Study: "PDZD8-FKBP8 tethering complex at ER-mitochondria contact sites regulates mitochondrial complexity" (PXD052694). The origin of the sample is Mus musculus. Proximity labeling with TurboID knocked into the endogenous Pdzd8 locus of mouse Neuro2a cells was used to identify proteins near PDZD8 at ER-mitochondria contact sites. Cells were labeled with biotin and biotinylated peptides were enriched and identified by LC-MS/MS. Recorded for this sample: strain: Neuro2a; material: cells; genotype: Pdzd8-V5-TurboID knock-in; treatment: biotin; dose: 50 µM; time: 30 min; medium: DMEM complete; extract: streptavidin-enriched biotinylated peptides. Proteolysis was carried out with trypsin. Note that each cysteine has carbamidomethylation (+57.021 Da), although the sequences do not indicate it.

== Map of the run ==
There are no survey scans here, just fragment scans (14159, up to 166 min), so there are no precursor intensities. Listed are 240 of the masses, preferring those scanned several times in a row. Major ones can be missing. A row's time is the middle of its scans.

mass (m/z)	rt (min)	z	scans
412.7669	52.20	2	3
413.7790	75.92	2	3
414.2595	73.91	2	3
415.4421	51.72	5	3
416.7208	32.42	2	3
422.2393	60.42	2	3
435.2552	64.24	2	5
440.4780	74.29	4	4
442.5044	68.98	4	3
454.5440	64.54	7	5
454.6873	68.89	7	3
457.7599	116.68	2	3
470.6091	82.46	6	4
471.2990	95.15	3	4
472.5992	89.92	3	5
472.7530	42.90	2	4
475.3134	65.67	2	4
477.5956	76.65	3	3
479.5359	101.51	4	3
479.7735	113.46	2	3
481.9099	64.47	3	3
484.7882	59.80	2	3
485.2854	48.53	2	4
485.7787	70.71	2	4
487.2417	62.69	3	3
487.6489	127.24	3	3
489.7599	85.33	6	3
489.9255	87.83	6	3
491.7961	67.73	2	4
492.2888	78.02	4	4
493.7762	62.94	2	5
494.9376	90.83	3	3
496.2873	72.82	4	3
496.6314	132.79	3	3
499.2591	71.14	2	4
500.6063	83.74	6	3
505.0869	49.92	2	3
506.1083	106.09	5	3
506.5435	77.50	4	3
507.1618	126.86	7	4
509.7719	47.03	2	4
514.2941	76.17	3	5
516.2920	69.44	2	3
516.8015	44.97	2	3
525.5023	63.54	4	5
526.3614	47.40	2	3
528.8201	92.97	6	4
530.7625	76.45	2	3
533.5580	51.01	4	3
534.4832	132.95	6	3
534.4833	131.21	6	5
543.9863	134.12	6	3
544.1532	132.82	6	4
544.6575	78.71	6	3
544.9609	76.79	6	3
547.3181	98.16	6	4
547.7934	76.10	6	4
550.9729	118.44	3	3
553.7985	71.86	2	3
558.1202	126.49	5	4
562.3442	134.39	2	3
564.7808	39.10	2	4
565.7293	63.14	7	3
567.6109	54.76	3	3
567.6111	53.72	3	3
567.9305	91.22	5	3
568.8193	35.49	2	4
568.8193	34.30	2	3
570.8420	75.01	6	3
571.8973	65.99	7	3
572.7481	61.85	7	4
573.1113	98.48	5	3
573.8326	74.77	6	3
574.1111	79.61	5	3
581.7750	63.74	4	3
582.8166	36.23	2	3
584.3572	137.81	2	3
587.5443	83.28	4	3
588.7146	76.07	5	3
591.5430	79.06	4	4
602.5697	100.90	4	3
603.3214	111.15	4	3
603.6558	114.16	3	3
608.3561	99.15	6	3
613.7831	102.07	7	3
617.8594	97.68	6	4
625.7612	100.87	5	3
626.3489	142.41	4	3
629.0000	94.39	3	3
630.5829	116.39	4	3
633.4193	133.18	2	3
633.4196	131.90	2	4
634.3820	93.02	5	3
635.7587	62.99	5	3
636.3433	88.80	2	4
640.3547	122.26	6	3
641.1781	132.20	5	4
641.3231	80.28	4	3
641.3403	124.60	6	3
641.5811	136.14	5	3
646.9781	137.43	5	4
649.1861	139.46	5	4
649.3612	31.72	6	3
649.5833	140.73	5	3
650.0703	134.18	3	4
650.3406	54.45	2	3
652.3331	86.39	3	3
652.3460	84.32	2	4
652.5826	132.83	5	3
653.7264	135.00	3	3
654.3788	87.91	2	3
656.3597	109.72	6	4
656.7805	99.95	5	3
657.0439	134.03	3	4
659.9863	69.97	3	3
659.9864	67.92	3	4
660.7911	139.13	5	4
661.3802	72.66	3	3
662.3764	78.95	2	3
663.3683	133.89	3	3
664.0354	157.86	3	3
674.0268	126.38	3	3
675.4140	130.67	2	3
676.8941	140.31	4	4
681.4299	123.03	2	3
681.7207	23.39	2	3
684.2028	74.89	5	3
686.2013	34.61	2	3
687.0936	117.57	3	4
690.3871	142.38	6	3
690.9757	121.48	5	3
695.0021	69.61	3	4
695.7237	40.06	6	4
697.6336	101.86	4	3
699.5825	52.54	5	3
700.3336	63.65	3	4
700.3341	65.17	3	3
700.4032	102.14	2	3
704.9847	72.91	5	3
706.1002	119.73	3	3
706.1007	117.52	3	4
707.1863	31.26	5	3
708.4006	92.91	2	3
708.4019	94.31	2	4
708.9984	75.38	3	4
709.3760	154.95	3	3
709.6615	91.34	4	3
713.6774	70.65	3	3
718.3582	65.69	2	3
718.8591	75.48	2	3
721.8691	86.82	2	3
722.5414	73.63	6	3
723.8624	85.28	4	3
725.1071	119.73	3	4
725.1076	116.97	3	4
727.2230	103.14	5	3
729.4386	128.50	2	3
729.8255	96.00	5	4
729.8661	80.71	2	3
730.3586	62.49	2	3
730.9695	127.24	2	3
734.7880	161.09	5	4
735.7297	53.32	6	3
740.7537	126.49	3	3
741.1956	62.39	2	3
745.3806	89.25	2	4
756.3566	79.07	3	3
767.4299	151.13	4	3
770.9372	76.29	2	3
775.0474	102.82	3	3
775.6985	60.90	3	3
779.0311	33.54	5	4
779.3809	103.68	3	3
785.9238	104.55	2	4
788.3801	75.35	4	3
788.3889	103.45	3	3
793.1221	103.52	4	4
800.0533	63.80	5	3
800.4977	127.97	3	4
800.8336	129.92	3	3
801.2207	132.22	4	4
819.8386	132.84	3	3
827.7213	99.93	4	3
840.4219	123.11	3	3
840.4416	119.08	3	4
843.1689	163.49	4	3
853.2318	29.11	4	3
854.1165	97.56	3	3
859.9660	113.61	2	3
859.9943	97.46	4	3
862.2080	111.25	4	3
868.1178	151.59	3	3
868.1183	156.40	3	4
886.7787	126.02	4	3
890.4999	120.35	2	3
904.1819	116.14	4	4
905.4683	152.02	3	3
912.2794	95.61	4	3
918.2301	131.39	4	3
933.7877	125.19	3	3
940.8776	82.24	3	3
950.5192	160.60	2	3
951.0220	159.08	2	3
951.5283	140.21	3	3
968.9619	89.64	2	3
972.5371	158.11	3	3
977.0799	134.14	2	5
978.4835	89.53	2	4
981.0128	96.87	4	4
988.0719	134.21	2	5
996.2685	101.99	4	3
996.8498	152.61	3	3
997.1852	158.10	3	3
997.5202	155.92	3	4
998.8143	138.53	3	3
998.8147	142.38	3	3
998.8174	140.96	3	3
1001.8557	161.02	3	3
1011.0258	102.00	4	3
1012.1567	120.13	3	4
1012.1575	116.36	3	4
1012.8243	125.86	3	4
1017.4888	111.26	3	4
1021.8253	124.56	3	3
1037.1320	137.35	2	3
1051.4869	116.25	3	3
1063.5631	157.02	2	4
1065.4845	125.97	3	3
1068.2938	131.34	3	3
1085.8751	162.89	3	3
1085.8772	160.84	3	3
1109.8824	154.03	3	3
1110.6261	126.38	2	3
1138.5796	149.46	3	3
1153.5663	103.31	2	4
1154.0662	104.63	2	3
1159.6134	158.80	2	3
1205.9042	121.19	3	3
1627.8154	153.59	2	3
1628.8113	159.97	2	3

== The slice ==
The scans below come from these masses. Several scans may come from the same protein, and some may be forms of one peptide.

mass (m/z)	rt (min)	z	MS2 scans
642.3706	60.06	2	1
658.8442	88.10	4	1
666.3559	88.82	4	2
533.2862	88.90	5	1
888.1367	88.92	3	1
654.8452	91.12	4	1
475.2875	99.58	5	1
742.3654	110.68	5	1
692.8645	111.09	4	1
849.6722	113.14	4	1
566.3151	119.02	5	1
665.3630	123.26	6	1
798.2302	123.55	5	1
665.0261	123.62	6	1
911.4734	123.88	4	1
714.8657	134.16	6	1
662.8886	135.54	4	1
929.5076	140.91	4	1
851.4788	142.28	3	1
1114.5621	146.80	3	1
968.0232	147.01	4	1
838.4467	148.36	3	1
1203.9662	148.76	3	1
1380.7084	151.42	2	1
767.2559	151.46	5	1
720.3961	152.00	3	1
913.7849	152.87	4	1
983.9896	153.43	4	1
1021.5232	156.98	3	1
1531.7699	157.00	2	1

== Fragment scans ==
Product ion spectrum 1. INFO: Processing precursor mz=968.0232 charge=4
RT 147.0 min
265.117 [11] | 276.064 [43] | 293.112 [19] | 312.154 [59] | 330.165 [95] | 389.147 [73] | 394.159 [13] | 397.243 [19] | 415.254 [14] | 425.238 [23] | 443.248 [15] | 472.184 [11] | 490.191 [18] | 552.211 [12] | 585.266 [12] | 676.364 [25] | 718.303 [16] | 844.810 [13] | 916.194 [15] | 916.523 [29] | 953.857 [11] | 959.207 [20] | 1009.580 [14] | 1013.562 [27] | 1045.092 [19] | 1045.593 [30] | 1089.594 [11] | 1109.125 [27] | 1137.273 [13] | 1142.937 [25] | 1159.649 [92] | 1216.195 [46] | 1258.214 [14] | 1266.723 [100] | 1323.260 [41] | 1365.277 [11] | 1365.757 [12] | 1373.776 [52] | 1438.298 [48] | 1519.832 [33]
Peptide: LDTLCDLYETLTITQAVIFINTRRKVDWLTEK
Match probability: 85%
Fragment annotation: int YE-CO at 265.12, int CD at 276.06, int YE at 293.11, b3-H2O at 312.15, b3 at 330.17, int LCD at 389.15, int YET at 394.16, a4 at 415.25, b4-H2O at 425.24, b4 at 443.25, int DTLC at 490.19, int CDLY at 552.21, b5-H2O at 585.27, y5 at 676.36, b6 at 718.30, y21+++ at 844.81, y23+++ at 916.19, y23+++ isotope at 916.52, y24+++ at 959.21, y16++ at 1009.58, y25+++ at 1013.56, y17++ at 1045.09, y17++ isotope at 1045.59, y27+++ at 1089.59, y18++ at 1109.13, y28+++ at 1142.94, y19++ at 1159.65, y20++ at 1216.20, y21-NH3++ at 1258.21, y21++ at 1266.72, y22++ at 1323.26, y23-NH3++ at 1365.28, y23++ at 1373.78, y24++ at 1438.30, y25++ at 1519.83

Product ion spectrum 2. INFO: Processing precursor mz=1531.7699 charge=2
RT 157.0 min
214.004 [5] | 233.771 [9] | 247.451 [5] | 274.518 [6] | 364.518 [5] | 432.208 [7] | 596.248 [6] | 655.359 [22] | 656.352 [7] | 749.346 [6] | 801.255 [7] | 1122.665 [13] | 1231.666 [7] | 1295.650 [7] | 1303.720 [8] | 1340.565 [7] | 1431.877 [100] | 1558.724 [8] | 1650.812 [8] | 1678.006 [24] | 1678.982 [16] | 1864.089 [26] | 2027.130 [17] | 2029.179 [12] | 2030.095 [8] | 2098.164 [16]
Peptide: NN(deam)SCQSSWAYWFVPIVGAILIGFLYR
Match probability: 30%
Not ruled out: NNSCQSSWAYWFVPIVGAILIGFLYR isolated at M+1 [25%]; N(deam)NSCQSSWAYWFVPIVGAILIGFLYR [25%]; NNSCQ(deam)SSWAYWFVPIVGAILIGFLYR [5%]
Either deamidation, or the instrument picked a heavier isotope.
Fragment annotation (top candidate): y5 at 655.36, y10 at 1122.67, y13 at 1431.88, y15 at 1678.01, y16 at 1864.09, y17 at 2027.13, y18 at 2098.16

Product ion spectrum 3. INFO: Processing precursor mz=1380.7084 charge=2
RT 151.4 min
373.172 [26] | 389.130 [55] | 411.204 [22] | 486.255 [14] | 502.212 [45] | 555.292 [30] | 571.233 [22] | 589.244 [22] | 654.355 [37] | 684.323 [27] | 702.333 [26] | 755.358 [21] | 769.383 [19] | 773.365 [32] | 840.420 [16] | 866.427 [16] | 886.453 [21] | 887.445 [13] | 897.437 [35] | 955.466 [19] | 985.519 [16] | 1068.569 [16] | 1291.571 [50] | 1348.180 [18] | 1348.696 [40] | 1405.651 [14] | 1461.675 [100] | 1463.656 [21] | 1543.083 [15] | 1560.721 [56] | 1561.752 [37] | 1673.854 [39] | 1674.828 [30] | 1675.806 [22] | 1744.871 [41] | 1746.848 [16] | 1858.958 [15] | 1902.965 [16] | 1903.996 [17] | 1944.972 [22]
Peptide: ISIPMCLSLALVGLSFCGADVGGFFK isolated at M+1
Match probability: 90%
Fragment annotation: int PMC at 389.13, int IPMC at 502.21, y5 at 555.29, int PMCLS at 589.24, y6 at 654.36, b6-H2O at 684.32, b6 at 702.33, y7 at 769.38, y8 at 840.42, y9 at 897.44, b10-H2O at 1068.57, y12 at 1291.57, y14 at 1461.68, y15 at 1560.72, y16 at 1673.85, y17 at 1744.87, y19 at 1944.97

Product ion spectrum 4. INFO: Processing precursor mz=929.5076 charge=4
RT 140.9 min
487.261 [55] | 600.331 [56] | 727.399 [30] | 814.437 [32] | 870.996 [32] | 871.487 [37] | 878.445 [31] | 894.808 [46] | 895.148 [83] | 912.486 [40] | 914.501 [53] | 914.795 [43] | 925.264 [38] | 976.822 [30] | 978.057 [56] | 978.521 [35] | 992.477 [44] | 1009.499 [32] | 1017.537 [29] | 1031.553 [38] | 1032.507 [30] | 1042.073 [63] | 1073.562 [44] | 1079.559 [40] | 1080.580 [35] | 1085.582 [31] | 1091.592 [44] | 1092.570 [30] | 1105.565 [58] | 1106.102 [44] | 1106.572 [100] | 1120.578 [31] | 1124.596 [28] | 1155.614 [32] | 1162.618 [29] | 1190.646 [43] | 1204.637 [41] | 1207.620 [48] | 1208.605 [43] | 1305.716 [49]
Peptide: SGSSRVLITTDLLARGIDVQQVSLVINYDLPTNR isolated at M+1
Match probability: 85%
Not ruled out: SGSSRVLITTDLLARGIDVQQ(deam)VSLVINYDLPTNR [5%]
Either deamidation, or the instrument picked a heavier isotope.
Fragment annotation (top candidate): y4 at 487.26, b17++ at 871.00, y31++++ at 871.49, y7 at 878.45, b19++ at 978.06, y17-H2O++ at 978.52, y8 at 992.48, b20++ at 1042.07, y9 at 1105.57, b21++ at 1106.10, y9 isotope at 1106.57, y32+++ at 1190.65, y10 at 1204.64

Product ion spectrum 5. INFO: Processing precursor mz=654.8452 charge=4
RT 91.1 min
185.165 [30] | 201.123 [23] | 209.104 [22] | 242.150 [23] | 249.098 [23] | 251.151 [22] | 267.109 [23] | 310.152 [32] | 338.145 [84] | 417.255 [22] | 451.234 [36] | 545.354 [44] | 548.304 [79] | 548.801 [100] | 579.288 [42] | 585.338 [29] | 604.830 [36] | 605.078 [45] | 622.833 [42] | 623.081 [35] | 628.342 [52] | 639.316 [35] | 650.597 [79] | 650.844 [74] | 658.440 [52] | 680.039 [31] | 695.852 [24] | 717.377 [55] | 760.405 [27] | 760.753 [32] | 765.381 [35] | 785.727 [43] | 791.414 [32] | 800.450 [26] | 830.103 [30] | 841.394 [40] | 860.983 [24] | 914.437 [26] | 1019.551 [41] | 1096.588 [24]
Peptide: (ac)-SAHLQWMVVRNCSSFLIKRNK
Match probability: 90%
Fragment annotation: a3 at 310.15, b3 at 338.15, y3 at 417.26, b4 at 451.23, y4 at 545.35, b5 at 579.29, y19++++ at 604.83, y19++++ isotope at 605.08, prec-NH3++++ at 650.60, prec-NH3++++ isotope at 650.84, y5 at 658.44, y16+++ at 680.04, y18+++ at 760.41, b6 at 765.38, b14-NH3++ at 841.39, y14++ at 860.98, b15-H2O++ at 914.44, y16++ at 1019.55

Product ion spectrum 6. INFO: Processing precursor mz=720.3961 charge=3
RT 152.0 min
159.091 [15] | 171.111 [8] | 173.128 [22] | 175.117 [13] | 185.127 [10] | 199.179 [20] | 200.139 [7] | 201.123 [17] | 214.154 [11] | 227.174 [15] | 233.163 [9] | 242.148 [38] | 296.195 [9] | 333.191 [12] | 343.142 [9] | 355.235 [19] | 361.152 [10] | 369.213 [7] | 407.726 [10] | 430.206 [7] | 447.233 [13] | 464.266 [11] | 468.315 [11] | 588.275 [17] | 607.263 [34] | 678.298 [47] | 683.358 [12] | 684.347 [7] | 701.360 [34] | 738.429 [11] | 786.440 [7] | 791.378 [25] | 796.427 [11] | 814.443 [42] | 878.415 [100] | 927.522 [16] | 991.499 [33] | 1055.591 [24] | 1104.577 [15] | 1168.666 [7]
Peptide: LSCVQLLLQLISIACNWK
Match probability: 99%
Fragment annotation: immonium W at 159.09, a2 at 173.13, int IA at 185.13, int LL-CO at 199.18, b2 at 201.12, int QL-CO at 214.15, int LL at 227.17, int QL at 242.15, y2 at 333.19, b3-H2O at 343.14, b3 at 361.15, y3-NH3 at 430.21, y3 at 447.23, int QLLL at 468.32, b5 at 588.28, y4 at 607.26, y5 at 678.30, b6-H2O at 683.36, b6 at 701.36, y13++ at 786.44, y6 at 791.38, b7-H2O at 796.43, b7 at 814.44, y7 at 878.42, b8 at 927.52, y8 at 991.50, b9 at 1055.59, y9 at 1104.58, b10 at 1168.67

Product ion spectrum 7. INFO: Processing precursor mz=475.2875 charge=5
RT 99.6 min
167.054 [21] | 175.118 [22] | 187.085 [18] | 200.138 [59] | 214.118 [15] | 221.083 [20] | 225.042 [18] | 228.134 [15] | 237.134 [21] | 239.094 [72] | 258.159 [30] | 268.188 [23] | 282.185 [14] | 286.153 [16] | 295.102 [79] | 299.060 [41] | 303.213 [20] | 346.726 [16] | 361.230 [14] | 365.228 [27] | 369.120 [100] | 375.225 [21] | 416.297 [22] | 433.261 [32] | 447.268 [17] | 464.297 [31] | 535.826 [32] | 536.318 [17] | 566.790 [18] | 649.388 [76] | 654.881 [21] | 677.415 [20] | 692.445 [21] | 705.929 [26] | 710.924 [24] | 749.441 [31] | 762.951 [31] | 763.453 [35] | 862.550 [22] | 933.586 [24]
Peptide: KVHVVWVNIGGLHAAVYLLKR
Match probability: 99%
Fragment annotation: y1 at 175.12, y3-NH3++ at 200.14, int VN at 214.12, int NI at 228.13, int VH at 237.13, int VW-CO at 258.16, b5++ at 282.19, int VW at 286.15, y2 at 303.21, y5++ at 346.73, b3 at 365.23, b6++ at 375.23, y3 at 416.30, y12+++ at 433.26, b4-NH3 at 447.27, b4 at 464.30, y9++ at 535.83, y12++ at 649.39, y5 at 692.45, y13++ at 705.93, b6 at 749.44, y14++ at 762.95, y14++ isotope at 763.45, y7 at 862.55, y8 at 933.59

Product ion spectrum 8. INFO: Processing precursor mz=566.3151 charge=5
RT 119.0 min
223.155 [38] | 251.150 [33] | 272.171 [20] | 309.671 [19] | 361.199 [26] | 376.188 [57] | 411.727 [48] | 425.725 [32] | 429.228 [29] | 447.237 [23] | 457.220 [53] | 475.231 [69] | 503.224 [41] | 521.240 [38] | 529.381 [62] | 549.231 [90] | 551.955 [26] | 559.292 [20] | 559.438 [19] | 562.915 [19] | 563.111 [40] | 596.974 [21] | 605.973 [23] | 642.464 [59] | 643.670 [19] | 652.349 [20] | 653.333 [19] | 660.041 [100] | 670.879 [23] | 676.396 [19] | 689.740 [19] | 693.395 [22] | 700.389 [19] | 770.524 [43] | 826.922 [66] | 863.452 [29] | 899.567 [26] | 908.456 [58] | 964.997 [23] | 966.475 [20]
Peptide: HIQKEDVPSERYLGYLEQLLRLK
Match probability: 90%
Fragment annotation: a2 at 223.16, b2 at 251.15, b5-H2O++ at 309.67, b3-H2O at 361.20, b6++ at 376.19, b7++ at 425.73, y4 at 529.38, prec-NH3^5 at 562.92, prec-NH3^5 isotope at 563.11, b15+++ at 605.97, y5 at 642.46, b16+++ at 643.67, y16+++ at 660.04, y6 at 770.52, b14++ at 826.92, y7 at 899.57, b15++ at 908.46, b16++ at 965.00

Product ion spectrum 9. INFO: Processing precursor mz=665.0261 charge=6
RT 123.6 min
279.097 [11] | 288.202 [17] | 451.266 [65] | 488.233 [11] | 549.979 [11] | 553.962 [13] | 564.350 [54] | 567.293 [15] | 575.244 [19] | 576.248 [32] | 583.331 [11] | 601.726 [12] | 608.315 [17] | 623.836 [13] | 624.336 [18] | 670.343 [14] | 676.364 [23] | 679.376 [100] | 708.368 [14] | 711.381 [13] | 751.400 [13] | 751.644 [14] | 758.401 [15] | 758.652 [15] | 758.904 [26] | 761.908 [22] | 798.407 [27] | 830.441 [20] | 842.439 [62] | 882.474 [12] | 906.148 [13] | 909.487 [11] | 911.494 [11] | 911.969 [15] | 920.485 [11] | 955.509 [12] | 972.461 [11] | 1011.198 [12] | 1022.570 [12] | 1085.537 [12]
Peptide: RPNVNLTSNHLLYHYWIAVSHKAPAFLYDIYLR
Match probability: 90%
Fragment annotation: int YD at 279.10, y2 at 288.20, y3 at 451.27, b14+++ at 553.96, y4 at 564.35, b10++ at 567.29, b15+++ at 608.32, b11++ at 623.84, b11++ isotope at 624.34, b16+++ at 670.34, y5 at 679.38, b13++ at 761.91, b14++ at 830.44, y6 at 842.44, b8 at 882.47, b15++ at 911.97

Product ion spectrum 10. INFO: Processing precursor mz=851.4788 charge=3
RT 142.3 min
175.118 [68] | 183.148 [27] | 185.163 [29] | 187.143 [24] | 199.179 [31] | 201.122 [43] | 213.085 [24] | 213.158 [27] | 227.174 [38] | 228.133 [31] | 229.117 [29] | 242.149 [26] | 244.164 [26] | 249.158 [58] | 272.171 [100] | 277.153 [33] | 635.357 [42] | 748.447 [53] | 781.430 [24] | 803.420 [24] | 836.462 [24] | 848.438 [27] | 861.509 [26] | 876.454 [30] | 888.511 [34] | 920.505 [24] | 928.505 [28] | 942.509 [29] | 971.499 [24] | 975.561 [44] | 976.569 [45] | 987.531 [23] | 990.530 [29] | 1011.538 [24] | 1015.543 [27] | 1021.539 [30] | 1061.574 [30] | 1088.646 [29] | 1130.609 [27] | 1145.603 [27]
Peptide: LYEENKVIAGFSLLNLLFKQGR
Match probability: 90%
Fragment annotation: y1 at 175.12, int IAG at 242.15, a2 at 249.16, b2 at 277.15, y5 at 635.36, y6 at 748.45, y7 at 861.51, b7 at 876.45, y16++ at 888.51, b8-H2O at 971.50, y8 at 975.56, y8 isotope at 976.57, y9 at 1088.65

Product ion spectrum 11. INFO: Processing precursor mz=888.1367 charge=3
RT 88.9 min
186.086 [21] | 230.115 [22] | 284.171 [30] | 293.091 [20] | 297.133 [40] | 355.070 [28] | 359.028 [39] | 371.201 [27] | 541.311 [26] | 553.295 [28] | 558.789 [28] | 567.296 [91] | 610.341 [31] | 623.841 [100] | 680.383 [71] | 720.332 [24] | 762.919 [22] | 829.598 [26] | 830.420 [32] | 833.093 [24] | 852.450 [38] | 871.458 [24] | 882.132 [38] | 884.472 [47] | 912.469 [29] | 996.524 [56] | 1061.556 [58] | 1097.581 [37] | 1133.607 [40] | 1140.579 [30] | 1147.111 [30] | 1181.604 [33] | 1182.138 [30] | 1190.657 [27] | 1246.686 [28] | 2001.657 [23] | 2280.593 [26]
Peptide: RPNVNLTSNHLLYHYWIAVSHK
Match probability: 90%
Fragment annotation: y2 at 284.17, y3 at 371.20, y5 at 541.31, b10-NH3++ at 558.79, b10++ at 567.30, b11++ at 623.84, b12++ at 680.38, prec-H2O+++ at 882.13, b9 at 996.52, b17++ at 1061.56, y9 at 1140.58, b20-NH3++ at 1181.60, b11 at 1246.69

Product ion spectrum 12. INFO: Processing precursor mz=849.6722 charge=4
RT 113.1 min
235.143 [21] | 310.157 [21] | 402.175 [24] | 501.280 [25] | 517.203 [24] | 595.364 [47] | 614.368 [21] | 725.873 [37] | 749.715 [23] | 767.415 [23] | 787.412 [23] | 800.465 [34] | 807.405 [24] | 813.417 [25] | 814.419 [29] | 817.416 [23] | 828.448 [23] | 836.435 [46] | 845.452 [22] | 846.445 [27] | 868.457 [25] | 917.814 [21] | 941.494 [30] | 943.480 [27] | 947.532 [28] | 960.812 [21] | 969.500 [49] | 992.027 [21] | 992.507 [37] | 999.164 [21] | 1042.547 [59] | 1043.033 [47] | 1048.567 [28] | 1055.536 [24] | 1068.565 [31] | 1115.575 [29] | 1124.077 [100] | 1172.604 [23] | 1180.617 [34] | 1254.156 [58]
Peptide: SGAWDESGVFIYTTSNHIKYAVTTGDHGIIR
Match probability: 90%
Fragment annotation: b4 at 402.18, b5 at 517.20, y5 at 595.36, y20+++ at 749.72, y7 at 767.42, y21+++ at 787.41, y22+++ at 836.44, y8 at 868.46, y17++ at 941.49, y9 at 969.50, y18++ at 992.03, y19++ at 1042.55, y10 at 1068.57, y20-NH3++ at 1115.58, y20++ at 1124.08, y21++ at 1180.62, y22++ at 1254.16

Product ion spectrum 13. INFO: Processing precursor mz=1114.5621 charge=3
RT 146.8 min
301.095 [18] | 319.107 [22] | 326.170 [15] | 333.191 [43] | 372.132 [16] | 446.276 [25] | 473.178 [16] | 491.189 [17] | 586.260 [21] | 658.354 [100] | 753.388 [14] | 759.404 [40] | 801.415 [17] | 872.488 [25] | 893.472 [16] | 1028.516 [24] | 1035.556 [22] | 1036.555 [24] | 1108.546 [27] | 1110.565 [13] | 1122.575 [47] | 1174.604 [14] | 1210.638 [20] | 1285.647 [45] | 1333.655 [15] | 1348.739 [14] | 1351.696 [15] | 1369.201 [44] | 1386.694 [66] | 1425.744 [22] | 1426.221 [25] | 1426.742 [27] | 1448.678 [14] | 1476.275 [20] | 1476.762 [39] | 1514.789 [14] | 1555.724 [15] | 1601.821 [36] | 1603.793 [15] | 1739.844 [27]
Peptide: GCTATLGNFAKATFDAISKTYSYLTPDLWK isolated at M+1
Match probability: 99%
Fragment annotation: b3-H2O at 301.10, b3 at 319.11, int PDL at 326.17, y2 at 333.19, b4-H2O at 372.13, y3 at 446.28, b5-H2O at 473.18, b5 at 491.19, b6-H2O at 586.26, y5 at 658.35, y6 at 759.40, y13++ at 801.42, y7 at 872.49, y15++ at 893.47, b20++ at 1028.52, y8 at 1035.56, y8 isotope at 1036.56, prec-NH3+++ at 1108.55, y19++ at 1110.57, y9 at 1122.58, y20++ at 1174.60, y10 at 1285.65, b25-NH3++ at 1333.66, y24++ at 1369.20, y11 at 1386.69, y25++ at 1425.74, y26++ at 1476.28, y12 at 1514.79, b15 at 1555.72, y13 at 1601.82, b17 at 1739.84

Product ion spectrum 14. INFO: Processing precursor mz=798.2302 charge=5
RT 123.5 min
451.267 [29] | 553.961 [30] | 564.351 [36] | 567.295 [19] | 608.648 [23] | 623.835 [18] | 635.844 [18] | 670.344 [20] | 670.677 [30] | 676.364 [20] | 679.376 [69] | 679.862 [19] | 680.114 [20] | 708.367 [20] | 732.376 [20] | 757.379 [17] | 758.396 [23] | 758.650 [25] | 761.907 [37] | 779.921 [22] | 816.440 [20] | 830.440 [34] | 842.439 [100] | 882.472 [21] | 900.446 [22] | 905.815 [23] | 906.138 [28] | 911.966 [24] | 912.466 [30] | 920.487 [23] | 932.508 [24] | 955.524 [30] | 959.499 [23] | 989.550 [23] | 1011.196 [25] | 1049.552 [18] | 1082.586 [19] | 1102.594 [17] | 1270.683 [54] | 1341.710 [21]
Peptide: RPNVNLTSNHLLYHYWIAVSHKAPAFLYDIYLR isolated at M+2
Match probability: 99%
Fragment annotation: y3 at 451.27, b14+++ at 553.96, y4 at 564.35, b10++ at 567.30, b11++ at 623.84, y10++ at 635.84, b16+++ at 670.34, b16+++ isotope at 670.68, y5 at 679.38, b13++ at 761.91, b14++ at 830.44, y6 at 842.44, b8 at 882.47, b23+++ at 905.82, b15++ at 911.97, b15++ isotope at 912.47, y16++ at 932.51, y7 at 955.52, y8 at 1102.59, y10 at 1270.68, y11 at 1341.71

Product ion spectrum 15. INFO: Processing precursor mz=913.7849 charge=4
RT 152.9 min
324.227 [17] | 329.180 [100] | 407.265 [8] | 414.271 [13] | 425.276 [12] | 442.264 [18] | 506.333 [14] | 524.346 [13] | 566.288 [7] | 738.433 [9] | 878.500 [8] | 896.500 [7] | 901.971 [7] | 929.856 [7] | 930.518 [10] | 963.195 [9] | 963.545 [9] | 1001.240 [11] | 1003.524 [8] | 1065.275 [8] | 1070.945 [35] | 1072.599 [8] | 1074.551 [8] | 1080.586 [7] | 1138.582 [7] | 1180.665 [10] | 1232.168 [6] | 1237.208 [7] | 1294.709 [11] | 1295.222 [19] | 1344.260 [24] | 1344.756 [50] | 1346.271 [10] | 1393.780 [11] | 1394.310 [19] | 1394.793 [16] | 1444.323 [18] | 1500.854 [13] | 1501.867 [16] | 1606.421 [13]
Peptide: TINIPLLTVVDLAQLTLLRELIEAMLKAYQQK
Match probability: 90%
Fragment annotation: int IPL at 324.23, b3 at 329.18, a4 at 414.27, int PLLT at 425.28, b4 at 442.26, y4 at 566.29, y7 at 878.50, y23+++ at 896.50, y25+++ at 963.20, y28+++ at 1070.95, y18-NH3++ at 1072.60, y9 at 1080.59, y20++ at 1180.67, y21++ at 1237.21, y22++ at 1294.71, y22++ isotope at 1295.22, y23++ at 1344.26, y23++ isotope at 1344.76, y24++ at 1393.78, b26++ at 1444.32, y26++ at 1500.85

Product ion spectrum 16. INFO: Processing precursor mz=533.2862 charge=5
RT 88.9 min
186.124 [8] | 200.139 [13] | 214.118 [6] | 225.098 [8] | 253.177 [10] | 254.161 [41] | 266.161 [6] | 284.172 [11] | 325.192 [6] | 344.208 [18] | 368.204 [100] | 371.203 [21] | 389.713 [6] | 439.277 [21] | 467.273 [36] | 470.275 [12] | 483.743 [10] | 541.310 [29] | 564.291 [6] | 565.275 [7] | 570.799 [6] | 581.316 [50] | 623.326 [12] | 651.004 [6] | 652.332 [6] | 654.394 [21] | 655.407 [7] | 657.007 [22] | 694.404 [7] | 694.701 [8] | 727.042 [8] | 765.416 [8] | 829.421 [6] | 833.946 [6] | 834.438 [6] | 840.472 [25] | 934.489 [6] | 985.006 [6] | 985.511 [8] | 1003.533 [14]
Same neutral mass as scan 11, in a different charge state and at about the same time. Recurring here: scan 11's y2, y3 and y5.
Peptide: RPNVNLTSNHLLYHYWIAVSHK
Match probability: 99%
Fragment annotation: int NV-CO at 186.12, int NV at 214.12, int SH at 225.10, b2 at 254.16, y2-H2O at 266.16, y2 at 284.17, b3 at 368.20, y3 at 371.20, b7-NH3++ at 389.71, a4 at 439.28, b4 at 467.27, y4 at 470.28, y5 at 541.31, b5-NH3 at 564.29, y9++ at 570.80, b5 at 581.32, y15+++ at 623.33, y10++ at 652.33, y6 at 654.39, y16+++ at 657.01, b6 at 694.40, y17+++ at 694.70, y12++ at 765.42, y13++ at 833.95, y7 at 840.47, y15++ at 934.49, y16++ at 985.01, y16++ isotope at 985.51, y8 at 1003.53

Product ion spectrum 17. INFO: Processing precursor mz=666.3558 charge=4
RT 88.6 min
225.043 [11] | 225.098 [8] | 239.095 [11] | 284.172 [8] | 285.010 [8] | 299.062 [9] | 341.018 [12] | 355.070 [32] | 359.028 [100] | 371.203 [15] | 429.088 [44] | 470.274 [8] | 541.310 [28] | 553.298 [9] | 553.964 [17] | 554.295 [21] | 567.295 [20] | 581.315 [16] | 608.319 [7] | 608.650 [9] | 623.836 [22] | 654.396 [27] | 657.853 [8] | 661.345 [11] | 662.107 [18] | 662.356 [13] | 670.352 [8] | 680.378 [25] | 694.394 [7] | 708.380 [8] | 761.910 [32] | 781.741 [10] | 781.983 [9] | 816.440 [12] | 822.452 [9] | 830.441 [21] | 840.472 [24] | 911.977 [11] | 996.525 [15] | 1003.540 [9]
The same neutral mass as scan 16, at another charge and at about the same time. Recurring here: that scan's b6, y2, y3, y4, y5, y6, y7 and y8.
Peptide: RPNVNLTSNHLLYHYWIAVSHK
Match probability: 99%
Fragment annotation: int SH at 225.10, y2 at 284.17, y3 at 371.20, y4 at 470.27, y5 at 541.31, b14+++ at 553.96, b14+++ isotope at 554.30, b10++ at 567.30, b5 at 581.32, b15+++ at 608.32, b15+++ isotope at 608.65, b11++ at 623.84, y6 at 654.40, prec-NH3++++ at 662.11, prec-NH3++++ isotope at 662.36, b16+++ at 670.35, b12++ at 680.38, b6 at 694.39, b13++ at 761.91, b14++ at 830.44, y7 at 840.47, b15++ at 911.98, b9 at 996.53, y8 at 1003.54

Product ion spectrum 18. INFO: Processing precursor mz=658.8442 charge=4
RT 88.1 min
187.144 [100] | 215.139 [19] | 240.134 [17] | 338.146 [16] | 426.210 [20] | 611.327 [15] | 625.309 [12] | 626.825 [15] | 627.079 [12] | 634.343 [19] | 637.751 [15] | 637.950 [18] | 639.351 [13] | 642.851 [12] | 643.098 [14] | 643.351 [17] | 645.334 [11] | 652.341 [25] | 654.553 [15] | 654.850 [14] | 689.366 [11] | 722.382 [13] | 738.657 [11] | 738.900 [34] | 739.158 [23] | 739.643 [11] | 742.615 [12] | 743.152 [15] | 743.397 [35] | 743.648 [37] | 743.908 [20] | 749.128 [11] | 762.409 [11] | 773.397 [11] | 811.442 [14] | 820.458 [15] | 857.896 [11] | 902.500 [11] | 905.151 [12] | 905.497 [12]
Peptide: (ac)-SAHLQWM(ox)VVRNCSSFLIKRNK
Match probability: 60%
Fragment annotation: b3 at 338.15, b10-NH3++ at 625.31, prec-CH4SO++++ at 642.85, prec-CH4SO++++ isotope at 643.10, prec-CH4SO++++ 2nd isotope at 643.35, y13++ at 811.44, b14++ at 857.90

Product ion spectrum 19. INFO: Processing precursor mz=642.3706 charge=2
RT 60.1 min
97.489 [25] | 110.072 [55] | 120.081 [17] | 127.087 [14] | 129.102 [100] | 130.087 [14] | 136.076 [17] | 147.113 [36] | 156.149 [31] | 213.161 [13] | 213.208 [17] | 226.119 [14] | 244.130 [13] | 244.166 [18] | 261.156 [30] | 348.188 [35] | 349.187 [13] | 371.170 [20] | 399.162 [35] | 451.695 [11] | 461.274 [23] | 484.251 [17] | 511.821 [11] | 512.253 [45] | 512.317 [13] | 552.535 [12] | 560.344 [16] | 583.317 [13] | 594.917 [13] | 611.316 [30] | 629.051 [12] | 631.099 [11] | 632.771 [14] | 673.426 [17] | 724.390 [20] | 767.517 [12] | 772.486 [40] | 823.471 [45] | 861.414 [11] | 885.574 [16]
Peptide: SSSHIVLVISNK
Match probability: 99%
Fragment annotation: immonium H at 110.07, y1-H2O at 129.10, y1-NH3 at 130.09, y1 at 147.11, int IV at 213.16, y2-NH3 at 244.13, y2 at 261.16, y3 at 348.19, a4 at 371.17, b4 at 399.16, y4 at 461.27, a5 at 484.25, y9++ at 511.82, b5 at 512.25, y5 at 560.34, a6 at 583.32, b6 at 611.32, y6 at 673.43, b7 at 724.39, y7 at 772.49, b8 at 823.47, y8 at 885.57

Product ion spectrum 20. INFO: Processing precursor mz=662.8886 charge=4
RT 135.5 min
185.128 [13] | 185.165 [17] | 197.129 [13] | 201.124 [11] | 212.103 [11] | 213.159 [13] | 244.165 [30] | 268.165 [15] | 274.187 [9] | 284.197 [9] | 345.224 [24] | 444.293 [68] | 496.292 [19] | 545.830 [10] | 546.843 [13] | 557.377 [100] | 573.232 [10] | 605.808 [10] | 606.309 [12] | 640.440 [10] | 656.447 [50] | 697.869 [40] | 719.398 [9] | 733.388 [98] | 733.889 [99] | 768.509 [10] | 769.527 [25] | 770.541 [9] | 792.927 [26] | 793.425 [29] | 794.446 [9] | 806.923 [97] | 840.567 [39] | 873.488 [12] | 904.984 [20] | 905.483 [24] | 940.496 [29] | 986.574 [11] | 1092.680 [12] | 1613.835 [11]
Peptide: DGLVFAHPHHVLAAFPVALVLVAVR
Match probability: 90%
Fragment annotation: int LA at 185.13, int LV-CO at 185.17, int PV at 197.13, int LV at 213.16, int PVA at 268.17, y2 at 274.19, int VLA at 284.20, y3 at 345.22, y4 at 444.29, y5 at 557.38, b11++ at 605.81, b11++ isotope at 606.31, y6 at 656.45, b13++ at 697.87, b14++ at 733.39, b14++ isotope at 733.89, y7 at 769.53, b15++ at 806.92, y8 at 840.57, b17++ at 904.98, b17++ isotope at 905.48, b18++ at 940.50

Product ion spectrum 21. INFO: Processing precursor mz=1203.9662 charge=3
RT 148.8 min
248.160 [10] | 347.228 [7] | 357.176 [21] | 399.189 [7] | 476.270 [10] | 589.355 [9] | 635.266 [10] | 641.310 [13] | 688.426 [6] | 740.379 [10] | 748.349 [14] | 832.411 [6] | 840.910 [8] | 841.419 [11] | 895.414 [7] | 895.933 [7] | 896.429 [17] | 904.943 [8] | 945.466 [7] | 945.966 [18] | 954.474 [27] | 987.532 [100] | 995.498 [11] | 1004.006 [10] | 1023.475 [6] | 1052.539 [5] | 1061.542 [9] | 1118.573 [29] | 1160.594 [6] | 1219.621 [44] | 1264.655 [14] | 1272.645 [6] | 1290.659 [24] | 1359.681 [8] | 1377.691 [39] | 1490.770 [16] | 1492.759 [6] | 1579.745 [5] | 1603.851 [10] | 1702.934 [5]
Peptide: DQIYDIFQKLNSNTQVVLLSATMPSDVLEVTK
Match probability: 99%
Fragment annotation: y2 at 248.16, y3 at 347.23, b3 at 357.18, int PSDV at 399.19, y4 at 476.27, y5 at 589.36, b5 at 635.27, int PSDVLE at 641.31, y6 at 688.43, b6 at 748.35, b14++ at 840.91, b14++ isotope at 841.42, b7 at 895.41, b15-H2O++ at 895.93, b15-NH3++ at 896.43, b15++ at 904.94, b16-H2O++ at 945.47, b16-NH3++ at 945.97, b16++ at 954.47, y9 at 987.53, b17-NH3++ at 995.50, b17++ at 1004.01, b8 at 1023.48, y10 at 1118.57, y11 at 1219.62, b10 at 1264.66, y12-H2O at 1272.65, y12 at 1290.66, y13-H2O at 1359.68, y13 at 1377.69, y14 at 1490.77, y15 at 1603.85, y16 at 1702.93

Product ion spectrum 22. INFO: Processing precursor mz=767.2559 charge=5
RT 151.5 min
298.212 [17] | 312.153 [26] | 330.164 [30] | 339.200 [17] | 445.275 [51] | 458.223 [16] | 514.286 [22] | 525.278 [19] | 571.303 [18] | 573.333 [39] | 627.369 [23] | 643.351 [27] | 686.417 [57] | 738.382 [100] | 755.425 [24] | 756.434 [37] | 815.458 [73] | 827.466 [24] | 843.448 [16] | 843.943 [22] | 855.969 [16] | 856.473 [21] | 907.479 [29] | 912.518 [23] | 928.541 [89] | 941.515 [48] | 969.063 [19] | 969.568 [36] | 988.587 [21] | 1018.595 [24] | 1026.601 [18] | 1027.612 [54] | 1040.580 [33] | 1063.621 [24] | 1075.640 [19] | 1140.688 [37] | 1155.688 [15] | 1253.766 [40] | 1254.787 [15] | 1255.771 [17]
Peptide: ALLDTLQLGPDALTVHLIHEVTKVLLVLELQGLQK isolated at M+1
Match probability: 90%
Fragment annotation: b3 at 298.21, int LDT-H2O at 312.15, int LDT at 330.16, y4 at 445.28, int DTLQ at 458.22, b5 at 514.29, y5 at 573.33, b6 at 627.37, y6 at 686.42, b7 at 755.43, b7 isotope at 756.43, y7 at 815.46, y8 at 928.54, y26+++ at 969.57, y27+++ at 988.59, y9 at 1027.61, y10 at 1140.69, y20++ at 1155.69, y11 at 1253.77

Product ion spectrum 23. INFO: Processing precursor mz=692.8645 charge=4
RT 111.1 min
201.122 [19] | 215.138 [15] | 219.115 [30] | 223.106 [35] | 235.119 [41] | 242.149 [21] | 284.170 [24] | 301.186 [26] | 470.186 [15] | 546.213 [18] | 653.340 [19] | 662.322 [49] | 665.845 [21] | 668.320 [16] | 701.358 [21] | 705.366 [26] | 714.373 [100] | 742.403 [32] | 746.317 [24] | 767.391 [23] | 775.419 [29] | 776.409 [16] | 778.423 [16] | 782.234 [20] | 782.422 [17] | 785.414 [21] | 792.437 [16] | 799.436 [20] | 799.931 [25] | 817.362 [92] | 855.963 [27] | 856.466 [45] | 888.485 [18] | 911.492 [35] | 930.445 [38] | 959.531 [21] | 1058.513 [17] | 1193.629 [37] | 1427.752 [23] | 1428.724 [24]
Peptide: TCHFTVALQLGIPHSFALISYQHK
Match probability: 99%
Fragment annotation: int TV at 201.12, int PH at 235.12, int LQ at 242.15, y2 at 284.17, b4 at 546.21, int PHSFAL at 653.34, y5 at 662.32, y11++ at 665.85, y12-H2O++ at 705.37, y12++ at 714.37, b6 at 746.32, y6 at 775.42, y14++ at 799.44, y14++ isotope at 799.93, b7 at 817.36, y15++ at 855.96, y15++ isotope at 856.47, y7 at 888.49, y16-NH3++ at 911.49, b8 at 930.45, y8 at 959.53, b9 at 1058.51, y10 at 1193.63, y12 at 1427.75

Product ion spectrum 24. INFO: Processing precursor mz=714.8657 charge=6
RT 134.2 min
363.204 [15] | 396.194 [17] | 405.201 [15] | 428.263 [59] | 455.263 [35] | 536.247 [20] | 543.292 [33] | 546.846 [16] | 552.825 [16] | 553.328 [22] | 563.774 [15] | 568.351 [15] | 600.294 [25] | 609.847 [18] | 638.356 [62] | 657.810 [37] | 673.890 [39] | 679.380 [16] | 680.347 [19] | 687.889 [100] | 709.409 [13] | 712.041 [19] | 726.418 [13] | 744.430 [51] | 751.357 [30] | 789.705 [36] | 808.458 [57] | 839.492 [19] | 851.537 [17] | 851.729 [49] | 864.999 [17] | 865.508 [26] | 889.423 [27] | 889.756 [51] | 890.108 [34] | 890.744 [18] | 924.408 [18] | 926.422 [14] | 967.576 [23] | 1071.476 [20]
Peptide: RPWILTSLHNGVIQLWDYRMCTLIDKFDEHDGPVR isolated at M+3
Match probability: 98%
Fragment annotation: y7-H2O++ at 396.19, y7++ at 405.20, y4 at 428.26, y9++ at 536.25, y5 at 543.29, b9++ at 552.83, b4 at 553.33, y10++ at 600.29, b10++ at 609.85, b11++ at 638.36, y11++ at 657.81, b12-NH3++ at 679.38, y6 at 680.35, b12++ at 687.89, b13++ at 744.43, y18+++ at 751.36, y19+++ at 789.71, b14++ at 808.46, y20+++ at 851.73, b15++ at 865.00, b15++ isotope at 865.51, y21+++ at 889.42, y21+++ isotope at 889.76, y8 at 924.41, b8 at 967.58, y9 at 1071.48

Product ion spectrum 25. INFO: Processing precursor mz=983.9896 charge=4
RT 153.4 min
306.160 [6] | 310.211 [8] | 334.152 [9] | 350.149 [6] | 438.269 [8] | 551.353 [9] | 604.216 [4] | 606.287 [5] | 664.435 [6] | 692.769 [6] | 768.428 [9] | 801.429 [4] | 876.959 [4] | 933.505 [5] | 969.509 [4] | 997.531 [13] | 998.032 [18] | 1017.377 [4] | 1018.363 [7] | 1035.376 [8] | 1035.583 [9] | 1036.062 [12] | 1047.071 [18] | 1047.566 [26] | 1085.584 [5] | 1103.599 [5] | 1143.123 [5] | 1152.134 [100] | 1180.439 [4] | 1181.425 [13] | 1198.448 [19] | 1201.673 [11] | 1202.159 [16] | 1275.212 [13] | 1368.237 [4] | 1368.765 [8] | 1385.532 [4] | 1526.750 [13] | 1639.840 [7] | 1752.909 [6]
Peptide: NNSCQSSWAYWFVPIVGAILIGFLYRHFWADSK
Match probability: 90%
Fragment annotation: int WF-CO at 306.16, int VPI at 310.21, int WF at 334.15, int YW at 350.15, int PIVGA at 438.27, int PIVGAI at 551.35, b5 at 604.22, y5 at 606.29, y20+++ at 768.43, y14++ at 876.96, y15++ at 933.51, y17++ at 997.53, y17++ isotope at 998.03, b9-H2O at 1017.38, b9-NH3 at 1018.36, b9 at 1035.38, y18++ at 1047.07, y18++ isotope at 1047.57, y19++ at 1103.60, y20-H2O++ at 1143.12, y20++ at 1152.13, b10-H2O at 1180.44, b10-NH3 at 1181.43, b10 at 1198.45, y21++ at 1201.67, y22++ at 1275.21, y23++ at 1368.24, y12 at 1526.75, y13 at 1639.84, y14 at 1752.91

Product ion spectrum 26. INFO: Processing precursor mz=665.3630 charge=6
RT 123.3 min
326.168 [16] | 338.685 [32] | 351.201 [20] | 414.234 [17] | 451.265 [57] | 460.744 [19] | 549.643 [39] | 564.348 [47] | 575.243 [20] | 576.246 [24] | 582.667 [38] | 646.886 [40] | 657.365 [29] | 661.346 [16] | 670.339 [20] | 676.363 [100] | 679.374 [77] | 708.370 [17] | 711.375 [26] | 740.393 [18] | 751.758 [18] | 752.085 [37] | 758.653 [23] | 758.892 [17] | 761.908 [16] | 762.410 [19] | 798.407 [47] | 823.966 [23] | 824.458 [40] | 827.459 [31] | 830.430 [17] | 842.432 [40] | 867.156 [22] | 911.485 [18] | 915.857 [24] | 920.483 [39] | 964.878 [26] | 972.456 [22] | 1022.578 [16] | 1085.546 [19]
Peptide: RPNVNLTSNHLLYHYWIAVSHKAPAFLYDIYLR isolated at M+2
Match probability: 60%
Fragment annotation: y3 at 451.27, y4 at 564.35, b16+++ at 670.34, y5 at 679.37, b13++ at 761.91, b13++ isotope at 762.41, b14++ at 830.43, y6 at 842.43

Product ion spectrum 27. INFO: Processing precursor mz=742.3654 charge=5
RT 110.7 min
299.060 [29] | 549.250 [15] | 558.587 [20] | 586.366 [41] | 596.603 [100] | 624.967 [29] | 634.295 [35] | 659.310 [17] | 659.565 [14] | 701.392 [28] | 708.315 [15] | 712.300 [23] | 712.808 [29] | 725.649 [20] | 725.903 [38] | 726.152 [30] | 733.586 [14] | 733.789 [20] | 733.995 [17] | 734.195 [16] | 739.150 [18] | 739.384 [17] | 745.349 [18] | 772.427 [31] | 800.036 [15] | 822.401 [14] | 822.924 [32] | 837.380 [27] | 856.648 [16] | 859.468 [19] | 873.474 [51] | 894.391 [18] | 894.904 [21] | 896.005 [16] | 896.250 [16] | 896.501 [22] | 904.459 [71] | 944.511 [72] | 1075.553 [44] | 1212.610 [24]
Peptide: DAVHYGGWEHRDIHNIYGLYVHMATADGLIQR
Match probability: 90%
Fragment annotation: b14+++ at 558.59, y5 at 586.37, b15+++ at 596.60, b16+++ at 634.30, y6 at 701.39, b12++ at 712.30, b12++ isotope at 712.81, b19+++ at 745.35, y7 at 772.43, y15++ at 822.92, b14++ at 837.38, y8 at 873.47, b15++ at 894.39, y16++ at 904.46, y9 at 944.51, y10 at 1075.55, y11 at 1212.61

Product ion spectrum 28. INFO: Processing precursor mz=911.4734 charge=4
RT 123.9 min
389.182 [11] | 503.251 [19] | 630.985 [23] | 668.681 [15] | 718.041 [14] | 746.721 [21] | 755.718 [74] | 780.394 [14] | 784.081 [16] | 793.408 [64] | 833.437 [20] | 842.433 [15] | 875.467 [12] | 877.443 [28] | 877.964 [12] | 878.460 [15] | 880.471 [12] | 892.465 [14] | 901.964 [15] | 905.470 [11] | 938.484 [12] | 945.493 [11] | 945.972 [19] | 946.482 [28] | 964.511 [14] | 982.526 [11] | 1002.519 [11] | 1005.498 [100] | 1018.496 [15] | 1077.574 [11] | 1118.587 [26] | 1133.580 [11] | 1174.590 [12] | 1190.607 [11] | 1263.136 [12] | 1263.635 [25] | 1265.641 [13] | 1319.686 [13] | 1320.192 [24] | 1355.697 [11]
Peptide: DLVSVCRRTTSLYTTHIFNLFIPQSAQYPSK
Match probability: 90%
Fragment annotation: int QYP at 389.18, y9++ at 503.25, b16+++ at 630.99, b17+++ at 668.68, b19+++ at 755.72, y7 at 780.39, b20+++ at 793.41, b21+++ at 842.43, b15++ at 877.44, y24+++ at 938.48, y16++ at 945.49, b16++ at 945.97, b16++ isotope at 946.48, b17++ at 1002.52, y9 at 1005.50, y10 at 1118.59, b21++ at 1263.14, b21++ isotope at 1263.64, y11 at 1265.64, b22++ at 1319.69, y23-H2O++ at 1320.19

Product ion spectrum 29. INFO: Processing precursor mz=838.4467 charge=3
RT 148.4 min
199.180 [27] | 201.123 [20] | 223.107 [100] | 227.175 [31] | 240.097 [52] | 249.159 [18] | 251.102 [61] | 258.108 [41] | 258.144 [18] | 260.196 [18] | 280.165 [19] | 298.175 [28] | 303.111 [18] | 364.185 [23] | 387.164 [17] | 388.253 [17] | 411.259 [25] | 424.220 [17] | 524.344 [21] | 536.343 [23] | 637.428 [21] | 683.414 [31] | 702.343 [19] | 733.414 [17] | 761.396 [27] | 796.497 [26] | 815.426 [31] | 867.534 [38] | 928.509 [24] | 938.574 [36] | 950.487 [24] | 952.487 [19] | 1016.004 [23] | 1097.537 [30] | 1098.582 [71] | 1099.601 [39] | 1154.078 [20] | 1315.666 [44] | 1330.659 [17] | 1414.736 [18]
Peptide: SYIFLHPSIQEVCAAIFYLLK isolated at M+1
Match probability: 99%
Fragment annotation: int LL-CO at 199.18, int SI at 201.12, a2 at 223.11, int LL at 227.18, int QE-H2O at 240.10, b2 at 251.10, int QE at 258.11, y2 at 260.20, int PSI-H2O at 280.17, int PSI at 298.18, int CAA at 303.11, b3 at 364.19, int YIF at 424.22, y4 at 536.34, y5 at 683.41, b6 at 761.40, y6 at 796.50, y7 at 867.53, y8 at 938.57, b11 at 1315.67, b12 at 1414.74

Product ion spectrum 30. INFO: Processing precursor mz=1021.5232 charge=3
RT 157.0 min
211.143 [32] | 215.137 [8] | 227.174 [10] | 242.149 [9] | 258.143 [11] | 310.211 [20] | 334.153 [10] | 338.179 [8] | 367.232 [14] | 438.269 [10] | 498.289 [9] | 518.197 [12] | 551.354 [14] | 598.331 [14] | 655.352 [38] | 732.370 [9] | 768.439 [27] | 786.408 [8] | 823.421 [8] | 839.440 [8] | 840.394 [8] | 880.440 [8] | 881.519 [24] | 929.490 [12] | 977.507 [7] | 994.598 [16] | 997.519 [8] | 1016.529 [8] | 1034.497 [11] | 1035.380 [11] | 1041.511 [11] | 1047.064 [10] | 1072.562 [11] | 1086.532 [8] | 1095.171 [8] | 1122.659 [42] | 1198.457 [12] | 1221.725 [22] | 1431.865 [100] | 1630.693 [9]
Peptide: NNSCQSSWAYWFVPIVGAILIGFLYR isolated at M+1
Match probability: 90%
Fragment annotation: int PI at 211.14, int IL at 227.17, int GAI at 242.15, int VPI at 310.21, int WF at 334.15, y2 at 338.18, int PIVG at 367.23, int PIVGA at 438.27, int PIVGAI at 551.35, y4 at 598.33, y5 at 655.35, y6 at 768.44, y7 at 881.52, y8 at 994.60, b9 at 1035.38, y10 at 1122.66, b10 at 1198.46, y11 at 1221.73, y13 at 1431.87

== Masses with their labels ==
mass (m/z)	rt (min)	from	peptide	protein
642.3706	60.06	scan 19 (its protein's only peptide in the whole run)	SSSHIVLVISNK	Gart (rests on one peptide)
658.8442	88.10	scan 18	(ac)-SAHLQWM(ox)VVRNCSSFLIKRNK (uncertain)	Rpl28, if the peptide is right
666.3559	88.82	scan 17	RPNVNLTSNHLLYHYWIAVSHK	Far1
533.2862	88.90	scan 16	RPNVNLTSNHLLYHYWIAVSHK	Far1
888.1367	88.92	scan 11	RPNVNLTSNHLLYHYWIAVSHK	Far1
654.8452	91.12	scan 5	(ac)-SAHLQWMVVRNCSSFLIKRNK	Rpl28
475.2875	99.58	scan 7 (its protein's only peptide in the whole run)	KVHVVWVNIGGLHAAVYLLKR	Thumpd3 (rests on one peptide)
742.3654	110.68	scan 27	DAVHYGGWEHRDIHNIYGLYVHMATADGLIQR	Ganab
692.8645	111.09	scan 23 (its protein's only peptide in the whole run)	TCHFTVALQLGIPHSFALISYQHK	Dnajc11 (rests on one peptide)
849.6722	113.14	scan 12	SGAWDESGVFIYTTSNHIKYAVTTGDHGIIR	Copa
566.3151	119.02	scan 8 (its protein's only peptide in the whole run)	HIQKEDVPSERYLGYLEQLLRLK	CSN1S1 of Bos taurus, a contaminant (rests on one peptide)
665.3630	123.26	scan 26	RPNVNLTSNHLLYHYWIAVSHKAPAFLYDIYLR isolated at M+2 (uncertain)	Far1, if the peptide is right
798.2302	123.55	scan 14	RPNVNLTSNHLLYHYWIAVSHKAPAFLYDIYLR isolated at M+2	Far1
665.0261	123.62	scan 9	RPNVNLTSNHLLYHYWIAVSHKAPAFLYDIYLR	Far1
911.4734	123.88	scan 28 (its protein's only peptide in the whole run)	DLVSVCRRTTSLYTTHIFNLFIPQSAQYPSK	Nlrp4c (rests on one peptide)
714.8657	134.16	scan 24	RPWILTSLHNGVIQLWDYRMCTLIDKFDEHDGPVR isolated at M+3	Copa
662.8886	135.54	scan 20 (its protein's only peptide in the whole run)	DGLVFAHPHHVLAAFPVALVLVAVR	Cers4 (rests on one peptide)
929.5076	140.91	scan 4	SGSSRVLITTDLLARGIDVQQVSLVINYDLPTNR isolated at M+1	Eif4a1 (or a close relative)
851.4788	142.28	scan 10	LYEENKVIAGFSLLNLLFKQGR	Vat1l
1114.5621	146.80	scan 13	GCTATLGNFAKATFDAISKTYSYLTPDLWK isolated at M+1	Rps2
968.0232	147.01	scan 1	LDTLCDLYETLTITQAVIFINTRRKVDWLTEK	Eif4a1 (or a close relative)
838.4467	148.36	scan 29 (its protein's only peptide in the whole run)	SYIFLHPSIQEVCAAIFYLLK isolated at M+1	Nlrp4c (rests on one peptide)
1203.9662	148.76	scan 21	DQIYDIFQKLNSNTQVVLLSATMPSDVLEVTK	Eif4a1
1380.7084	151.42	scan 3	ISIPMCLSLALVGLSFCGADVGGFFK isolated at M+1	Ganab
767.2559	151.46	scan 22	ALLDTLQLGPDALTVHLIHEVTKVLLVLELQGLQK isolated at M+1	Ganab
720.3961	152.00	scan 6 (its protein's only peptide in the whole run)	LSCVQLLLQLISIACNWK	Dcaf1 (rests on one peptide)
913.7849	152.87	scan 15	TINIPLLTVVDLAQLTLLRELIEAMLKAYQQK	Scarb2
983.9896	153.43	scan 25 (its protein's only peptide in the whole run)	NNSCQSSWAYWFVPIVGAILIGFLYRHFWADSK	Cyb5b (rests on one peptide)
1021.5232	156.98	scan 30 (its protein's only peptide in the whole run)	NNSCQSSWAYWFVPIVGAILIGFLYR isolated at M+1	Cyb5b (rests on one peptide)
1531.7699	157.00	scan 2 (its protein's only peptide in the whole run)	NN(deam)SCQSSWAYWFVPIVGAILIGFLYR (uncertain)	Cyb5b (rests on one peptide)

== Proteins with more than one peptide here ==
- Scans 1, 4 and 21: 3 peptides of Eukaryotic initiation factor 4A-I (Eif4a1, P60843). These scans cover residues 194-225, 260-291 and 320-353 of its 406 residues. 2 of the peptides could also come from a close relative.
- Scans 2, 25 and 30: 2 peptides of Cytochrome b5 type B (Cyb5b, Q9CQX2). These scans cover residues 112-144 of its 146 residues.
- Scans 3, 22 and 27: 3 peptides of Neutral alpha-glucosidase AB (Ganab, Q8BHN3). These scans cover residues 62-96, 559-590 and 628-653 of its 944 residues.
- Scans 9, 11, 14, 16 and 17: 2 peptides of Fatty acyl-CoA reductase 1 (Far1, Q922J9). These scans cover residues 337-369 of its 515 residues. Scan 26 may belong here too.
- Scans 12 and 24: 2 peptides of Coatomer subunit alpha (Copa, Q8CIE6). These scans cover residues 21-55 and 532-562 of its 1224 residues.
- Scans 28 and 29: 2 peptides of NACHT, LRR and PYD domains-containing protein 4C (Nlrp4c, Q3TKR3). These scans cover residues 359-389 and 446-466 of its 982 residues.